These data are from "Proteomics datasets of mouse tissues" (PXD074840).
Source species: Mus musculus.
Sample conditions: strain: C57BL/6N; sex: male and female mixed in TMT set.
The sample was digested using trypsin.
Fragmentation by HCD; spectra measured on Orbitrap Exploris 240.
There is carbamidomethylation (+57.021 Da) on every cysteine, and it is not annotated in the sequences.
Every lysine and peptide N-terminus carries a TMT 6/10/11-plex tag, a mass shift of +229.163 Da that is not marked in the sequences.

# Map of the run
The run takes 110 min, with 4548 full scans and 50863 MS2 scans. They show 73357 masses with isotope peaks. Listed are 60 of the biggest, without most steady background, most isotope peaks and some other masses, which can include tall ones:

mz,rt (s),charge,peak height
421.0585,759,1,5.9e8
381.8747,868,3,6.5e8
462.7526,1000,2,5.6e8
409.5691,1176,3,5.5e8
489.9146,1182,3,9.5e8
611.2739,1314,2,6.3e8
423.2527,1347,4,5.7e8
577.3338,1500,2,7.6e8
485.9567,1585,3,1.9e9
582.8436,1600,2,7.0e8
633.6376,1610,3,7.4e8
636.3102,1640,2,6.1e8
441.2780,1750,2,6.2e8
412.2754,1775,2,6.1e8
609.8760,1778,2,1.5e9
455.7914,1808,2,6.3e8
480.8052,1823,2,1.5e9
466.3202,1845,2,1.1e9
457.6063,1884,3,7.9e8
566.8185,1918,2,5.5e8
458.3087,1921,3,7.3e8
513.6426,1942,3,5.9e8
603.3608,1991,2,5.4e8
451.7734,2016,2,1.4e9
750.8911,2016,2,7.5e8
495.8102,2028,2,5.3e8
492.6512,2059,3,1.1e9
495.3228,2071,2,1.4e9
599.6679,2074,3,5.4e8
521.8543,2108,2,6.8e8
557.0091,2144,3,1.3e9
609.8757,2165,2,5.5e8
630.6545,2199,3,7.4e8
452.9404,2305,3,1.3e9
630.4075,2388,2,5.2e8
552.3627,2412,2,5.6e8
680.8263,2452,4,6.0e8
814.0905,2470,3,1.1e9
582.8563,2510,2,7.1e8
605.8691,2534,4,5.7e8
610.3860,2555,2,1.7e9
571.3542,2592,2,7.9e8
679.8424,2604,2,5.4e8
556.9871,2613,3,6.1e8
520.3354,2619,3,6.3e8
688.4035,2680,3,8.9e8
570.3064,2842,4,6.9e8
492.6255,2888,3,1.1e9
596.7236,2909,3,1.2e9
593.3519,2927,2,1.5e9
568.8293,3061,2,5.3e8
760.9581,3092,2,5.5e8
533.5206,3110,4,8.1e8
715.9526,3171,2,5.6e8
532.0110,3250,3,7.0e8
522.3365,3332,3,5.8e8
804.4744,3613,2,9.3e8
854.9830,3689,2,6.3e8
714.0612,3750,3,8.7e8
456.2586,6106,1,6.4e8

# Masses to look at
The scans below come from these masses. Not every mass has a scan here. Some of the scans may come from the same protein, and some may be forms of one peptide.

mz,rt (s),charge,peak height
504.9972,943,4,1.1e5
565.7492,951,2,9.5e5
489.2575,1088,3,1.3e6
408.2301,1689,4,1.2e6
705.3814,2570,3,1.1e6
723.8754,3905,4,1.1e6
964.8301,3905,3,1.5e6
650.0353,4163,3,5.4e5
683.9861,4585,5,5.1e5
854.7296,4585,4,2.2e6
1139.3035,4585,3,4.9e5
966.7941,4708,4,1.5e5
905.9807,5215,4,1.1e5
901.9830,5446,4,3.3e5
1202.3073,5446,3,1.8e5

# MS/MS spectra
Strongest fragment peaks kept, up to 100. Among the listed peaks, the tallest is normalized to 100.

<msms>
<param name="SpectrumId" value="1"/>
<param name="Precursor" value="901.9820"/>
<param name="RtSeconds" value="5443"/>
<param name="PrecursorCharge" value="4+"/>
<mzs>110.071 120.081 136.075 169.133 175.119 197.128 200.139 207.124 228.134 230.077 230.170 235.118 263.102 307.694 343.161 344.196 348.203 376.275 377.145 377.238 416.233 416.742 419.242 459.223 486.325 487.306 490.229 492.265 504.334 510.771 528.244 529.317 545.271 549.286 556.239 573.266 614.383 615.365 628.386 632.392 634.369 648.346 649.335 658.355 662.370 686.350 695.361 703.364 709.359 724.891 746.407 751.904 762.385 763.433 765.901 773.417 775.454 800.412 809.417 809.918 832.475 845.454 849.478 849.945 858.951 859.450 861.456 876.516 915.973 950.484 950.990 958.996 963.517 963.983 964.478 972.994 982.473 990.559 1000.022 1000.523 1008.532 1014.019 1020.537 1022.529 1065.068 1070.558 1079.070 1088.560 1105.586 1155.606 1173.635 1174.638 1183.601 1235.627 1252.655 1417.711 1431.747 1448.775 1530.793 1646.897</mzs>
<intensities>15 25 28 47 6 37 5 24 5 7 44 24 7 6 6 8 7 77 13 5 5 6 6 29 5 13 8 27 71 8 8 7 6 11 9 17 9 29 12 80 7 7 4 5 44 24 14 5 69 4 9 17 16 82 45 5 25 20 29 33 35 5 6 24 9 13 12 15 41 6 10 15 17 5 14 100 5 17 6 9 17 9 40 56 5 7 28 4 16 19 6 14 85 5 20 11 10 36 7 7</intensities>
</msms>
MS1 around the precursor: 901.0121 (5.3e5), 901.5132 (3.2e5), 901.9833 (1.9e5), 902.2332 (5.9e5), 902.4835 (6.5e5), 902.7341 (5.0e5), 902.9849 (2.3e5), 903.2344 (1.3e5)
What it could be:
1. FDGILGMGYPHISVNNVLPVFDNLMQQK	99%
Assigned peaks: 376.275: y1+ | 504.334: y2+ | 632.392: y3+ | 763.433: y4+ | 876.516: y5+ | 990.559: y6+ | 1105.586: y7+ | 1252.655: y8+ | 1448.775: y10+ | 724.891: y10++ | 377.238: b1+ | 492.265: b2+ | 549.286: b3+ | 662.370: b4+ | 775.454: b5+ | 832.475: b6+ | 963.517: b7+ | 1020.537: b8+ | 1183.601: b9+ | 1417.711: b11+ | 709.359: b11++ | 1530.793: b12+ | 765.901: b12++ | 809.417: b13++ | 858.951: b14++ | 915.973: b15++ | 972.994: b16++ | 1022.529: b17++ | 1079.070: b18++ | 486.325: y2-H2O+ | 487.306: y2-NH3+ | 614.383: y3-H2O+ | 615.365: y3-NH3+ | 746.407: y4-NH3+ | 1088.560: y7-NH3+ | 1235.627: y8-NH3+ | 1431.747: y10-NH3+ | 800.412: b13-H2O++ | 849.945: b14-H2O++ | 963.983: b16-H2O++ | 964.478: b16-NH3++ | 1014.019: b17-NH3++ | 1070.558: b18-NH3++ | 1155.606: a9+ | 169.133: internal-PV-CO | 197.128: internal-PV | 200.139: internal-NL-CO | 207.124: internal-PH-CO | 228.134: internal-NL | 230.077: internal-DN | 235.118: internal-PH | 263.102: internal-FD | 343.161: internal-DNL | 344.196: internal-PVF | 348.203: internal-PHI | 377.145: internal-FDN | 459.223: internal-PVFD | 490.229: internal-FDNL | 573.266: internal-PVFDN | 648.346: internal-PHISVN | 686.350: internal-PVFDNL | 110.071: immonium H | 120.081: immonium F | 136.075: immonium Y | 230.170: cleaved tag | 809.918: b13++ M+1 | 859.450: b14++ M+1

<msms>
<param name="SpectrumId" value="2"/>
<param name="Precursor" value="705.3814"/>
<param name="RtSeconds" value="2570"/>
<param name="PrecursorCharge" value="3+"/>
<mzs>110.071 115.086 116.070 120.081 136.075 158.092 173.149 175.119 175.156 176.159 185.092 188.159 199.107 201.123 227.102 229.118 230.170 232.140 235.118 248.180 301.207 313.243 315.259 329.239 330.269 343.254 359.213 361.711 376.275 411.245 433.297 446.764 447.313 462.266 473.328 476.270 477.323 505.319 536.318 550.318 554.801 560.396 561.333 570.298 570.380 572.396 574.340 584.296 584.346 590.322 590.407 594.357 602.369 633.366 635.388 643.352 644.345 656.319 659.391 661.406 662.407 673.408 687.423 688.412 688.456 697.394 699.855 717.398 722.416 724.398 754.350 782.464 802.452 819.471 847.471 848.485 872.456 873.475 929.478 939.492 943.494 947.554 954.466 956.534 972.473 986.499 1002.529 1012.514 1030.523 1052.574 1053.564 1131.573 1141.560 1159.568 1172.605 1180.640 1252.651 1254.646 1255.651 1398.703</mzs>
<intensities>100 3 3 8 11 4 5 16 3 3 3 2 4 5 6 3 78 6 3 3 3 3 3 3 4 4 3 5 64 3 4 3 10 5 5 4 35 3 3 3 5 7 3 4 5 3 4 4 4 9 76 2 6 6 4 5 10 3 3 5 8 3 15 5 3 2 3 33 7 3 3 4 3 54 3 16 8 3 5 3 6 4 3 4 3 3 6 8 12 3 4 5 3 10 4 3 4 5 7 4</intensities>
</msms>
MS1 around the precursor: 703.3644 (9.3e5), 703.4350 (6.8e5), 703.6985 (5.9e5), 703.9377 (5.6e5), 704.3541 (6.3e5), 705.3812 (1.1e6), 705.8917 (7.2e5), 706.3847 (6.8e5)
What it could be:
1. AVEDIDGTHVCQLAK	99%
Assigned peaks: 376.275: y1+ | 447.313: y2+ | 560.396: y3+ | 688.456: y4+ | 848.485: y5+ | 947.554: y6+ | 301.207: b1+ | 644.345: b4+ | 872.456: b6+ | 929.478: b7+ | 1030.523: b8+ | 584.296: b9++ | 1012.514: b8-H2O+ | 1002.529: a8+ | 110.071: immonium H | 230.170: cleaved tag

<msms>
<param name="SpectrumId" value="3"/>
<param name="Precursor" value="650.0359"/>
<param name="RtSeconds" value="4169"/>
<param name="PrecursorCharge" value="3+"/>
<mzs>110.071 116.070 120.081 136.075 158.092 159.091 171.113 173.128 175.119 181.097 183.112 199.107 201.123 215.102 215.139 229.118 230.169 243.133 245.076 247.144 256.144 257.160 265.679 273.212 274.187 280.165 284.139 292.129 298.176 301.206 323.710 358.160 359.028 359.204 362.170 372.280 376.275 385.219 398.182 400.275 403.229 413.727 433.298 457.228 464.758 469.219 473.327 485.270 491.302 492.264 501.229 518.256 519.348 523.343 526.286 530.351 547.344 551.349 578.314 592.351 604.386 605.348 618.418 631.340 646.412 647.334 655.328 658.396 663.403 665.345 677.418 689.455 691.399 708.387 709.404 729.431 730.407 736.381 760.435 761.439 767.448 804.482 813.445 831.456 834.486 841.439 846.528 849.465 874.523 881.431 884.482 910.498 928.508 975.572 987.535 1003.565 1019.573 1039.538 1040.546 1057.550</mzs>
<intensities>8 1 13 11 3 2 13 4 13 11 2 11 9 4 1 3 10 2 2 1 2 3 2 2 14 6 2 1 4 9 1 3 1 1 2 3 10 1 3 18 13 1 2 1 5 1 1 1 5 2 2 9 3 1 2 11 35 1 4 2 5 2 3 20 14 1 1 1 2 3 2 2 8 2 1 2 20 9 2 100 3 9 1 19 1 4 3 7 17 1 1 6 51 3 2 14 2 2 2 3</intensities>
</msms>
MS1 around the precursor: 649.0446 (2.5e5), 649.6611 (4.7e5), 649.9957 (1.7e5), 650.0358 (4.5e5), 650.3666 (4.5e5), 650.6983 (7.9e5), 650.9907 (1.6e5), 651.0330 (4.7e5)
What it could be: none found

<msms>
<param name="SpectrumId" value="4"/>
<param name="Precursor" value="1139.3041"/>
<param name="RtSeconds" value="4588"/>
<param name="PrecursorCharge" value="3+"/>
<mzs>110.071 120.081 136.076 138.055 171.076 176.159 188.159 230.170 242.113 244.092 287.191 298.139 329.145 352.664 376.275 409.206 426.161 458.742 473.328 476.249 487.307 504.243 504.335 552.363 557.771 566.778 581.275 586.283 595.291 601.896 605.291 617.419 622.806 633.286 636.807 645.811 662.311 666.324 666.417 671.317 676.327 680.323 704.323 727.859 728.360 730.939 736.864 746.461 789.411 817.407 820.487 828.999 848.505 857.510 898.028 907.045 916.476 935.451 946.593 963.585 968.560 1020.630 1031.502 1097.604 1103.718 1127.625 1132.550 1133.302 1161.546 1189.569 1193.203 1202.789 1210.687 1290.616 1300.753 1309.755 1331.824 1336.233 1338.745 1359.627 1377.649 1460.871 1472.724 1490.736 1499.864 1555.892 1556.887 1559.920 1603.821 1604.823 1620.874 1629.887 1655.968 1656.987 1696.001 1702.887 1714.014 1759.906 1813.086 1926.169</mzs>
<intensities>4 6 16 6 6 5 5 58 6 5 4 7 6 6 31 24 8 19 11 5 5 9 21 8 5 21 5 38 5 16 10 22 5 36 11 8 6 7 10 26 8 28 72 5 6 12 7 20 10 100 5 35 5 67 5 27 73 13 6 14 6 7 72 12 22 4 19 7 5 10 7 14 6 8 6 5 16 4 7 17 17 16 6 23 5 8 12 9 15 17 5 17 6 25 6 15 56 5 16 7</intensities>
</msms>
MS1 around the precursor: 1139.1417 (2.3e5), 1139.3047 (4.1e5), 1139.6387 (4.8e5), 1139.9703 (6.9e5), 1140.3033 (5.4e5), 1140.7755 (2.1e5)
What it could be:
1. GGCEAIVDTGTSLLVGPVEEVKELQK	99%
Assigned peaks: 376.275: y1+ | 504.335: y2+ | 617.419: y3+ | 746.461: y4+ | 1103.718: y5+ | 552.363: y5++ | 1202.789: y6+ | 601.896: y6++ | 1331.824: y7+ | 666.417: y7++ | 1460.871: y8+ | 730.939: y8++ | 1656.987: y10+ | 828.999: y10++ | 1714.014: y11+ | 857.510: y11++ | 1813.086: y12+ | 907.045: y12++ | 1926.169: y13+ | 963.585: y13++ | 1193.203: y18++ | 287.191: b1+ | 504.243: b3+ | 633.286: b4+ | 704.323: b5+ | 817.407: b6+ | 916.476: b7+ | 1031.502: b8+ | 1132.550: b9+ | 1189.569: b10+ | 1290.616: b11+ | 1377.649: b12+ | 1490.736: b13+ | 1603.821: b14+ | 1702.887: b15+ | 1759.906: b16+ | 487.307: y2-NH3+ | 820.487: y10-NH3++ | 1696.001: y11-H2O+ | 848.505: y11-H2O++ | 1472.724: b13-H2O+ | 476.249: a3+ | 605.291: a4+ | 676.327: a5+ | 789.411: a6+ | 1133.302: parent-H2O+++ | 230.170: cleaved tag | 1604.823: b14+ M+1

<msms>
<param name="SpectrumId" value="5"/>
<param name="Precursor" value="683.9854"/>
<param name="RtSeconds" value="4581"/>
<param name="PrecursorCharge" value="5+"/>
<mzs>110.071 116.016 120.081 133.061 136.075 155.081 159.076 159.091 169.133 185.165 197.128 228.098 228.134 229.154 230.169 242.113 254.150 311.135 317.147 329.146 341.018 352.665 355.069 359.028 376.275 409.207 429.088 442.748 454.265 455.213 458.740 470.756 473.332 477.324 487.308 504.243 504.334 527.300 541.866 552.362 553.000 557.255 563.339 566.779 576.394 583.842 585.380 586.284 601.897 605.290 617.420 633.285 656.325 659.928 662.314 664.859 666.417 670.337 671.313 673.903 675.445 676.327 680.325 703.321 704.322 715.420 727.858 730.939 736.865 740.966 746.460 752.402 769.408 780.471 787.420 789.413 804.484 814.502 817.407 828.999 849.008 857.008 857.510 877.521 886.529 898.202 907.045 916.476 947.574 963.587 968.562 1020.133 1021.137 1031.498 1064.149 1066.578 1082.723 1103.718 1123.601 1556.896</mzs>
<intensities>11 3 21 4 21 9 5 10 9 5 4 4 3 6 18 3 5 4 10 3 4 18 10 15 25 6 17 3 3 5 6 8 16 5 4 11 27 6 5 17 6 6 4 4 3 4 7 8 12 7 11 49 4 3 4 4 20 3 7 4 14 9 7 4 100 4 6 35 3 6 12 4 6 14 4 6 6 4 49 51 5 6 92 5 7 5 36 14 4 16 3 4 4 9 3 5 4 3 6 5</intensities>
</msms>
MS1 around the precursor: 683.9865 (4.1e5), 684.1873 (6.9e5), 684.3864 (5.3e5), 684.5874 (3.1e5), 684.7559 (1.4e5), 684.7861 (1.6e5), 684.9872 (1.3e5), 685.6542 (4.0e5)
The same neutral mass as scan 4, in a different charge state and at about the same time. The peaks in common include that scan's y5++, y6++, y7++, y8++, y10++, y11++, y12++ and y13++.
What it could be:
1. GGCEAIVDTGTSLLVGPVEEVKELQK	99%
Assigned peaks: 376.275: y1+ | 504.334: y2+ | 617.420: y3+ | 746.460: y4+ | 1103.718: y5+ | 552.362: y5++ | 601.897: y6++ | 666.417: y7++ | 730.939: y8++ | 780.471: y9++ | 828.999: y10++ | 553.000: y10+++ | 857.510: y11++ | 907.045: y12++ | 963.587: y13++ | 1020.133: y14++ | 504.243: b3+ | 633.285: b4+ | 704.322: b5+ | 817.407: b6+ | 916.476: b7+ | 1031.498: b8+ | 487.308: y2-NH3+ | 605.290: a4+ | 676.327: a5+ | 789.413: a6+ | 155.081: internal-GP | 159.076: internal-TG | 169.133: internal-PV-CO | 197.128: internal-PV | 254.150: internal-VGP | 455.213: internal-PVEE | 715.420: internal-EEVK | 230.169: cleaved tag

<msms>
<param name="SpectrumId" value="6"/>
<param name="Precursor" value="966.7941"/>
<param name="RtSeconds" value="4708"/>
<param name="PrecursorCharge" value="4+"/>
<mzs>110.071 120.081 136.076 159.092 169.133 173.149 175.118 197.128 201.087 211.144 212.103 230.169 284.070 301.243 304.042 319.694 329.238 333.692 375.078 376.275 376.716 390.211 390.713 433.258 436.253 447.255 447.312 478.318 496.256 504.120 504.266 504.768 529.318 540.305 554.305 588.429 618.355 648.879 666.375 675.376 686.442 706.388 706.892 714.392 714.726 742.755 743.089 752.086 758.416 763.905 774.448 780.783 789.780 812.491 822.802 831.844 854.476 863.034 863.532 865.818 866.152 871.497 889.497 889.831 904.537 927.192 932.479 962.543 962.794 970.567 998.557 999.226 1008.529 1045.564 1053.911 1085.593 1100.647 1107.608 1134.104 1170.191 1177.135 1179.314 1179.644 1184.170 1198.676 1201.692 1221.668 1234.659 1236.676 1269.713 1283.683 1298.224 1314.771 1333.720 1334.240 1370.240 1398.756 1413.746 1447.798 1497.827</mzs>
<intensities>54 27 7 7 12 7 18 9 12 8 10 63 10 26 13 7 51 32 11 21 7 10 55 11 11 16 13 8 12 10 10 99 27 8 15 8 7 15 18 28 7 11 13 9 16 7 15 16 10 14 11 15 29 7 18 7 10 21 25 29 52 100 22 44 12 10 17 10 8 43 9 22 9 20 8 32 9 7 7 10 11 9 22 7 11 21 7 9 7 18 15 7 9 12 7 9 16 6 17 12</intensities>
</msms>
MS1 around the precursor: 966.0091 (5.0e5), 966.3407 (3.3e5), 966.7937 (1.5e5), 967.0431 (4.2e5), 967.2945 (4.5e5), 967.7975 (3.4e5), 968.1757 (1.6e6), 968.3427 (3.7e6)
What it could be:
1. VPLFIRPEDDDEKQLLVEAIDVPVGTATLGR	99%
Assigned peaks: 175.118: y1+ | 618.355: y6+ | 675.376: y7+ | 774.448: y8+ | 871.497: y9+ | 436.253: y9++ | 970.567: y10+ | 1085.593: y11+ | 1198.676: y12+ | 1269.713: y13+ | 1398.756: y14+ | 1497.827: y15+ | 1179.314: y30+++ | 329.238: b1+ | 686.442: b4+ | 478.318: b6++ | 648.879: b9++ | 706.388: b10++ | 763.905: b11++ | 714.392: b14+++ | 752.086: b15+++ | 1184.170: b16++ | 789.780: b16+++ | 822.802: b17+++ | 1298.224: b18++ | 865.818: b18+++ | 889.497: b19+++ | 927.192: b20+++ | 1447.798: b21++ | 998.557: b22+++ | 854.476: y9-NH3+ | 301.243: a1+ | 962.543: parent-NH3++++ | 120.081: immonium F | 230.169: cleaved tag | 706.892: b10++ M+1 | 714.726: b14+++ M+1 | 866.152: b18+++ M+1 | 889.831: b19+++ M+1 | 962.794: parent-NH3++++ M+1 | 1179.644: y30+++ M+1

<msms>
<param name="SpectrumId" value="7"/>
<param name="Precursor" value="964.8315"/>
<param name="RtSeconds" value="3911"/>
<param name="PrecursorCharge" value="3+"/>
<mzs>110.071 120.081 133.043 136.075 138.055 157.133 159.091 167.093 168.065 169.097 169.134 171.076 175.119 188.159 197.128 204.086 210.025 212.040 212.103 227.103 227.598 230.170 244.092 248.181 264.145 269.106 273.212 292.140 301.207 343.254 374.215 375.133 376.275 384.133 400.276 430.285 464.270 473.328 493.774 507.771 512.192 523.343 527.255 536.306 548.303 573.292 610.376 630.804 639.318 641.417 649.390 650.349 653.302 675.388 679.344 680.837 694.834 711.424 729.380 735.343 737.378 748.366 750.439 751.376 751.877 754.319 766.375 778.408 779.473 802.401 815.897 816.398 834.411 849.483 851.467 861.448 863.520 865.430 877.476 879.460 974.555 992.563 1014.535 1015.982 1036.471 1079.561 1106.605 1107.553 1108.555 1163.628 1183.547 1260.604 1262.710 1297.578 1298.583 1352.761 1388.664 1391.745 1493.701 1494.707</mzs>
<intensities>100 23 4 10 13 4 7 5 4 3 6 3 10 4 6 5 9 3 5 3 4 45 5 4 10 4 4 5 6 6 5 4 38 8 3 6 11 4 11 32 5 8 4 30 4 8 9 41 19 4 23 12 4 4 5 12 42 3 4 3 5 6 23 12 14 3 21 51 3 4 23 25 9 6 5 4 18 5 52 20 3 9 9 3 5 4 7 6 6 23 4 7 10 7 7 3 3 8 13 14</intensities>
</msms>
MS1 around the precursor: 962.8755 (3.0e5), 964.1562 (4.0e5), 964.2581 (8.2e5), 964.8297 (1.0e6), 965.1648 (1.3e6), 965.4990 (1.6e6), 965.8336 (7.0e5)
What it could be:
1. AYWQVHMDQLEVGNELTLCK	99%
Assigned peaks: 376.275: y1+ | 536.306: y2+ | 649.390: y3+ | 750.439: y4+ | 863.520: y5+ | 992.563: y6+ | 1106.605: y7+ | 1163.628: y8+ | 1391.745: y10+ | 301.207: b1+ | 464.270: b2+ | 650.349: b3+ | 778.408: b4+ | 877.476: b5+ | 1014.535: b6+ | 507.771: b6++ | 573.292: b7++ | 1260.604: b8+ | 630.804: b8++ | 1388.664: b9+ | 694.834: b9++ | 751.376: b10++ | 815.897: b11++ | 865.430: b12++ | 974.555: y6-H2O+ | 273.212: a1+ | 849.483: a5+ | 244.092: internal-DQ | 269.106: internal-HM | 375.133: internal-MDQ | 384.133: internal-HMD | 512.192: internal-HMDQ | 110.071: immonium H | 133.043: immonium C(cam) | 136.075: immonium Y | 159.091: immonium W | 230.170: cleaved tag | 751.877: b10++ M+1 | 816.398: b11++ M+1

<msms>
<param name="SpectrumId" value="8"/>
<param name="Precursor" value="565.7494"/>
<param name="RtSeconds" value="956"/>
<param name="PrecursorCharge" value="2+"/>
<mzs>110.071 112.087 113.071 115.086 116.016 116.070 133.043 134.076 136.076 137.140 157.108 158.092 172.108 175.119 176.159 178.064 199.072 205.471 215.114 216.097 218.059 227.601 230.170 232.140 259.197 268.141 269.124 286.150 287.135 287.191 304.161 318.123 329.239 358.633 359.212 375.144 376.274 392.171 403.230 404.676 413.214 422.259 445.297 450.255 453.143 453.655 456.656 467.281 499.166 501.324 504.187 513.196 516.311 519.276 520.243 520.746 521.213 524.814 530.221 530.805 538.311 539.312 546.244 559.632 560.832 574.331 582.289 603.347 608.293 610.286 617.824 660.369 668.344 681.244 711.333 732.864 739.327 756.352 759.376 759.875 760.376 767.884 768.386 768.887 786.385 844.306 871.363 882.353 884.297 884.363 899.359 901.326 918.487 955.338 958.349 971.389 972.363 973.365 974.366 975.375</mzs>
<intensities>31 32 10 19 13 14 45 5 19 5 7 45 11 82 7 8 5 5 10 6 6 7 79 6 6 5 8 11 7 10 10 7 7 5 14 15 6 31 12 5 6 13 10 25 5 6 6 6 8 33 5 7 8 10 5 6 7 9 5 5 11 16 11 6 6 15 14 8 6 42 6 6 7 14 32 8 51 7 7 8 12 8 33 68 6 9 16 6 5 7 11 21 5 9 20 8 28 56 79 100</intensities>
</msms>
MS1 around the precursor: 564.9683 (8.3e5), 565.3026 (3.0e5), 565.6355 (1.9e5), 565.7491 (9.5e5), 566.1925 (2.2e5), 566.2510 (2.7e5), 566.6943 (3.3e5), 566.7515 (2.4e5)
What it could be:
1. GYCECGR	99%
Assigned peaks: 175.119: y1+ | 232.140: y2+ | 392.171: y3+ | 521.213: y4+ | 681.244: y5+ | 844.306: y6+ | 287.191: b1+ | 450.255: b2+ | 610.286: b3+ | 739.327: b4+ | 899.359: b5+ | 157.108: y1-H2O+ | 158.092: y1-NH3+ | 215.114: y2-NH3+ | 375.144: y3-NH3+ | 504.187: y4-NH3+ | 259.197: a1+ | 422.259: a2+ | 582.289: a3+ | 711.333: a4+ | 871.363: a5+ | 453.143: internal-YCE | 112.087: immonium R-NH3 | 133.043: immonium C(cam) | 136.076: immonium Y | 230.170: cleaved tag

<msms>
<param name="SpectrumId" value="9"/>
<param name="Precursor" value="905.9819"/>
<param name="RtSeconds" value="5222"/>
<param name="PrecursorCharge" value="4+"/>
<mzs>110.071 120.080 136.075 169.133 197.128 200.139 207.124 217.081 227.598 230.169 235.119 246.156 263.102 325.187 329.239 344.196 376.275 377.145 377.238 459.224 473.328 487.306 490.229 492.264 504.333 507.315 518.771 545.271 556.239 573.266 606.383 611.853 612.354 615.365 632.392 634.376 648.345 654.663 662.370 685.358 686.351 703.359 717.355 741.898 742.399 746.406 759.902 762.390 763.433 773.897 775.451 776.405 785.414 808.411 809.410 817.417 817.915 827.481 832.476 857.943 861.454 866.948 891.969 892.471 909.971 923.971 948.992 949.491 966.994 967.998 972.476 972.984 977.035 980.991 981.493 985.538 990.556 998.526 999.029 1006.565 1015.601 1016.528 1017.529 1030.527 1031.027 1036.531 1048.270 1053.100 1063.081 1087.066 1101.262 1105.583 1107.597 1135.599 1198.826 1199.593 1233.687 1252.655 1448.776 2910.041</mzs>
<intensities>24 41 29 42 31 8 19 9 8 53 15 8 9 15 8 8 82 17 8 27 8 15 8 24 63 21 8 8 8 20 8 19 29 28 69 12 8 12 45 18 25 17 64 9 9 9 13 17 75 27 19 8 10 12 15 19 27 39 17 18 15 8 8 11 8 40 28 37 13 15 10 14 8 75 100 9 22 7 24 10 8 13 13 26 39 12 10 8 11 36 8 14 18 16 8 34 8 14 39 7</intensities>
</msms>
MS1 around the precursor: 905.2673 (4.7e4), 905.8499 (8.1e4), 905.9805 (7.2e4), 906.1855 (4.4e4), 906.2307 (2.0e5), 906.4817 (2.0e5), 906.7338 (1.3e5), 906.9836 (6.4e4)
Against scan 1, the neutral mass is about 16.00 Da heavier. The peaks in common include scan 1's y1+, y2+, y3+, y4+, y6+, y7+, y8+ and y10+. Moved by the same mass, divided by the ion's charge: scan 1's b8+ to 1036.531, b9+ to 1199.593, b11++ to 717.355, b12++ to 773.897, b13++ to 817.417.
What it could be:
1. FDGILGM[Oxidation]GYPHISVNNVLPVFDNLMQQK	99%
Assigned peaks: 376.275: y1+ | 504.333: y2+ | 632.392: y3+ | 763.433: y4+ | 990.556: y6+ | 1105.583: y7+ | 1252.655: y8+ | 1448.776: y10+ | 949.491: y23+++ | 377.238: b1+ | 492.264: b2+ | 662.370: b4+ | 775.451: b5+ | 832.476: b6+ | 1036.531: b8+ | 1199.593: b9+ | 717.355: b11++ | 773.897: b12++ | 817.417: b13++ | 866.948: b14++ | 923.971: b15++ | 980.991: b16++ | 1030.527: b17++ | 1087.066: b18++ | 1135.599: b19++ | 487.306: y2-NH3+ | 615.365: y3-NH3+ | 746.406: y4-NH3+ | 985.538: y15-H2O++ | 808.411: b13-H2O++ | 857.943: b14-H2O++ | 972.476: b16-NH3++ | 634.376: a4+ | 169.133: internal-PV-CO | 197.128: internal-PV | 207.124: internal-PH-CO | 235.119: internal-PH | 263.102: internal-FD | 344.196: internal-PVF | 377.145: internal-FDN | 459.224: internal-PVFD | 490.229: internal-FDNL | 573.266: internal-PVFDN | 648.345: internal-PHISVN | 686.351: internal-PVFDNL | 110.071: immonium H | 120.080: immonium F | 136.075: immonium Y | 230.169: cleaved tag | 817.915: b13++ M+1 | 972.984: b16-NH3++ M+1 | 981.493: b16++ M+1 | 1031.027: b17++ M+1

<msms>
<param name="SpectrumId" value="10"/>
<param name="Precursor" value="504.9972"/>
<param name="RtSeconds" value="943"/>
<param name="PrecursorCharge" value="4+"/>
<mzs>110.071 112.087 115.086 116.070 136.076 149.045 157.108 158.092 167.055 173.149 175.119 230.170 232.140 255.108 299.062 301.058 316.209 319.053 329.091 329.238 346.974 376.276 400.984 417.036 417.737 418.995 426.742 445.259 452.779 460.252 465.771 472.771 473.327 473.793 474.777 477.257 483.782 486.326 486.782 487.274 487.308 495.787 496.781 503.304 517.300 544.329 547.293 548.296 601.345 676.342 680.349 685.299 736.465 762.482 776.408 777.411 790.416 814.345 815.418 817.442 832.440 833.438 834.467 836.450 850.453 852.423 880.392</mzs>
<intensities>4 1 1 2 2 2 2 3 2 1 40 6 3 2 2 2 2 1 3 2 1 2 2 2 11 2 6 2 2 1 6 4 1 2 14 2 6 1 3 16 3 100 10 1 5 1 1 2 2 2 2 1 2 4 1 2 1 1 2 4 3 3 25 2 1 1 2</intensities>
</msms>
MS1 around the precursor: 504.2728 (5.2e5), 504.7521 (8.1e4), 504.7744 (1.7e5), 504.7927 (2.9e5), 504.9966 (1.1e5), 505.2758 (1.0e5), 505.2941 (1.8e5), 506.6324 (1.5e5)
What it could be:
1. SQVSYSTQDNTAHGHR	60%
Assigned peaks: 175.119: y1+ | 445.259: b2+ | 544.329: b3+ | 157.108: y1-H2O+ | 158.092: y1-NH3+ | 685.299: y12-NH3++ | 776.408: b5-H2O+ | 777.411: b5-NH3+ | 110.071: immonium H | 112.087: immonium R-NH3 | 136.076: immonium Y | 230.170: cleaved tag

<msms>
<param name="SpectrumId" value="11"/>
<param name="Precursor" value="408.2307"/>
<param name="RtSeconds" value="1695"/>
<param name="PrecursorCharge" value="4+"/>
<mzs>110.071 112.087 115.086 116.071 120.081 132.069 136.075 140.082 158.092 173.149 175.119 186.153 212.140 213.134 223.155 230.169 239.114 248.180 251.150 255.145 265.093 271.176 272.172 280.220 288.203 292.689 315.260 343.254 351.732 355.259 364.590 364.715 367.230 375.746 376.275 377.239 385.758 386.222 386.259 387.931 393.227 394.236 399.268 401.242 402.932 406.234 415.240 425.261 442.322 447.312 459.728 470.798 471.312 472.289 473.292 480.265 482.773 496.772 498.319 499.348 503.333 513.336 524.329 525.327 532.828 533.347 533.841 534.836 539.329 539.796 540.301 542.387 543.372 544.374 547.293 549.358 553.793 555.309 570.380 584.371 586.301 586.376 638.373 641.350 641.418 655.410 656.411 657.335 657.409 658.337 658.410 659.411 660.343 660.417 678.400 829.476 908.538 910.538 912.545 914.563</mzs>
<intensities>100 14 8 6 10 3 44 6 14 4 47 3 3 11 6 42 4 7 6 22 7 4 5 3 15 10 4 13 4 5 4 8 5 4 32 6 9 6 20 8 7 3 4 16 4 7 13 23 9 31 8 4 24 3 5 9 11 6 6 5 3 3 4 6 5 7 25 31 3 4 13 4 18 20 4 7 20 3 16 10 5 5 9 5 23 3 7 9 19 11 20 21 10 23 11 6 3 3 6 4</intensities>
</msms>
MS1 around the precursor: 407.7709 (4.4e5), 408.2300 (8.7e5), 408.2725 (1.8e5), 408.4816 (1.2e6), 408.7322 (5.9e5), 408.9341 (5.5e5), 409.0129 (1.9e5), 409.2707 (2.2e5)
What it could be:
1. RGEVGTYNVHLR	99%
Assigned peaks: 175.119: y1+ | 288.203: y2+ | 425.261: y3+ | 213.134: y3++ | 524.329: y4+ | 638.373: y5+ | 364.715: b5++ | 829.476: b6+ | 415.240: b6++ | 496.772: b7++ | 553.793: b8++ | 158.092: y1-NH3+ | 271.176: y2-NH3+ | 555.309: b3-NH3+ | 406.234: b6-H2O++ | 110.071: immonium H | 112.087: immonium R-NH3 | 136.075: immonium Y | 230.169: cleaved tag

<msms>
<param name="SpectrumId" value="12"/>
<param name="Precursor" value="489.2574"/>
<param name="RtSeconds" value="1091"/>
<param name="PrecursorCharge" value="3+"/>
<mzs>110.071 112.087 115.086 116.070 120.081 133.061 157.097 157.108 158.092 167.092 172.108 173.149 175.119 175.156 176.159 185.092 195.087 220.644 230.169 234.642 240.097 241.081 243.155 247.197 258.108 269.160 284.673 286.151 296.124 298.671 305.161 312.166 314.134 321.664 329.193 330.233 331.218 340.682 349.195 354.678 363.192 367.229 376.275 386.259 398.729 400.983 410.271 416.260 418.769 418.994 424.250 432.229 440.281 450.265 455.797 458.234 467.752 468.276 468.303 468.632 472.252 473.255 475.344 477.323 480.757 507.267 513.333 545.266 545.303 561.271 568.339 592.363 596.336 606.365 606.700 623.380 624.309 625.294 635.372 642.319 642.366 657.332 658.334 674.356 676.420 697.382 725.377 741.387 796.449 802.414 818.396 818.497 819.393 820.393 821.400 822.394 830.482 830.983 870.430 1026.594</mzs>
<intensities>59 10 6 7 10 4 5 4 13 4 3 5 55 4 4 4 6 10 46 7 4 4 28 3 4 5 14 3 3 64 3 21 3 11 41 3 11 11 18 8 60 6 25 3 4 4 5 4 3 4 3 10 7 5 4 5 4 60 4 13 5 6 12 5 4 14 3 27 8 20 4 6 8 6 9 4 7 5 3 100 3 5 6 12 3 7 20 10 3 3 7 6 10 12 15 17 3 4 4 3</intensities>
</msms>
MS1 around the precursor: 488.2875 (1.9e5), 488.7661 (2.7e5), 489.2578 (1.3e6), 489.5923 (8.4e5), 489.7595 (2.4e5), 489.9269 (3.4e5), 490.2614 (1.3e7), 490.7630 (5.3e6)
What it could be:
1. THQEVPSEPGR	99%
Assigned peaks: 175.119: y1+ | 329.193: y3+ | 458.234: y4+ | 545.266: y5+ | 642.319: y6+ | 321.664: y6++ | 741.387: y7+ | 870.430: y8+ | 331.218: b1+ | 468.276: b2+ | 234.642: b2++ | 596.336: b3+ | 298.671: b3++ | 725.377: b4+ | 363.192: b4++ | 157.108: y1-H2O+ | 158.092: y1-NH3+ | 312.166: y3-NH3+ | 624.309: y6-H2O+ | 625.294: y6-NH3+ | 450.265: b2-H2O+ | 354.678: b4-NH3++ | 440.281: a2+ | 568.339: a3+ | 697.382: a4+ | 157.097: internal-PS-CO | 185.092: internal-PS | 240.097: internal-QE-H2O | 258.108: internal-QE | 296.124: internal-PSE-H2O | 314.134: internal-PSE | 110.071: immonium H | 112.087: immonium R-NH3 | 230.169: cleaved tag

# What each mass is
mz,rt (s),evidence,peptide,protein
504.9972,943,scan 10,SQVSYSTQDNTAHGHR (uncertain),"Itgb4, if the peptide is right"
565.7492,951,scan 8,GYCECGR,Itgb4
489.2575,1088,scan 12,THQEVPSEPGR,Itgb4
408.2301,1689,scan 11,RGEVGTYNVHLR,Itgb4
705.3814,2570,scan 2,AVEDIDGTHVCQLAK,Itgb4
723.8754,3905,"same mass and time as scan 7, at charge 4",AYWQVHMDQLEVGNELTLCK,Ctsd
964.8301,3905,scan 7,AYWQVHMDQLEVGNELTLCK,Ctsd
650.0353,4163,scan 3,not assigned,-
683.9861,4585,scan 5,GGCEAIVDTGTSLLVGPVEEVKELQK,Ctsd
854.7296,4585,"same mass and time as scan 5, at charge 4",GGCEAIVDTGTSLLVGPVEEVKELQK,Ctsd
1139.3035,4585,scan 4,GGCEAIVDTGTSLLVGPVEEVKELQK,Ctsd
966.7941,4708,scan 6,VPLFIRPEDDDEKQLLVEAIDVPVGTATLGR,Itgb4
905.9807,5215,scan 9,FDGILGM[Oxidation]GYPHISVNNVLPVFDNLMQQK,Ctsd
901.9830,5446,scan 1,FDGILGMGYPHISVNNVLPVFDNLMQQK,Ctsd
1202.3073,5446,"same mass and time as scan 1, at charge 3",FDGILGMGYPHISVNNVLPVFDNLMQQK,Ctsd

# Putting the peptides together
- Scans 1, 4, 5, 7 and 9: 3 peptides of Cathepsin D (Ctsd, P18242). These scans cover residues 193-220 and 266-311 of its 410 residues.
- Scans 2, 6, 8, 11 and 12: 5 peptides of Integrin beta-4 (Itgb4, A2A863). These scans cover residues 403-429, 596-602, 948-978 and 1217-1227 of its 1818 residues. Scan 10 may belong here too.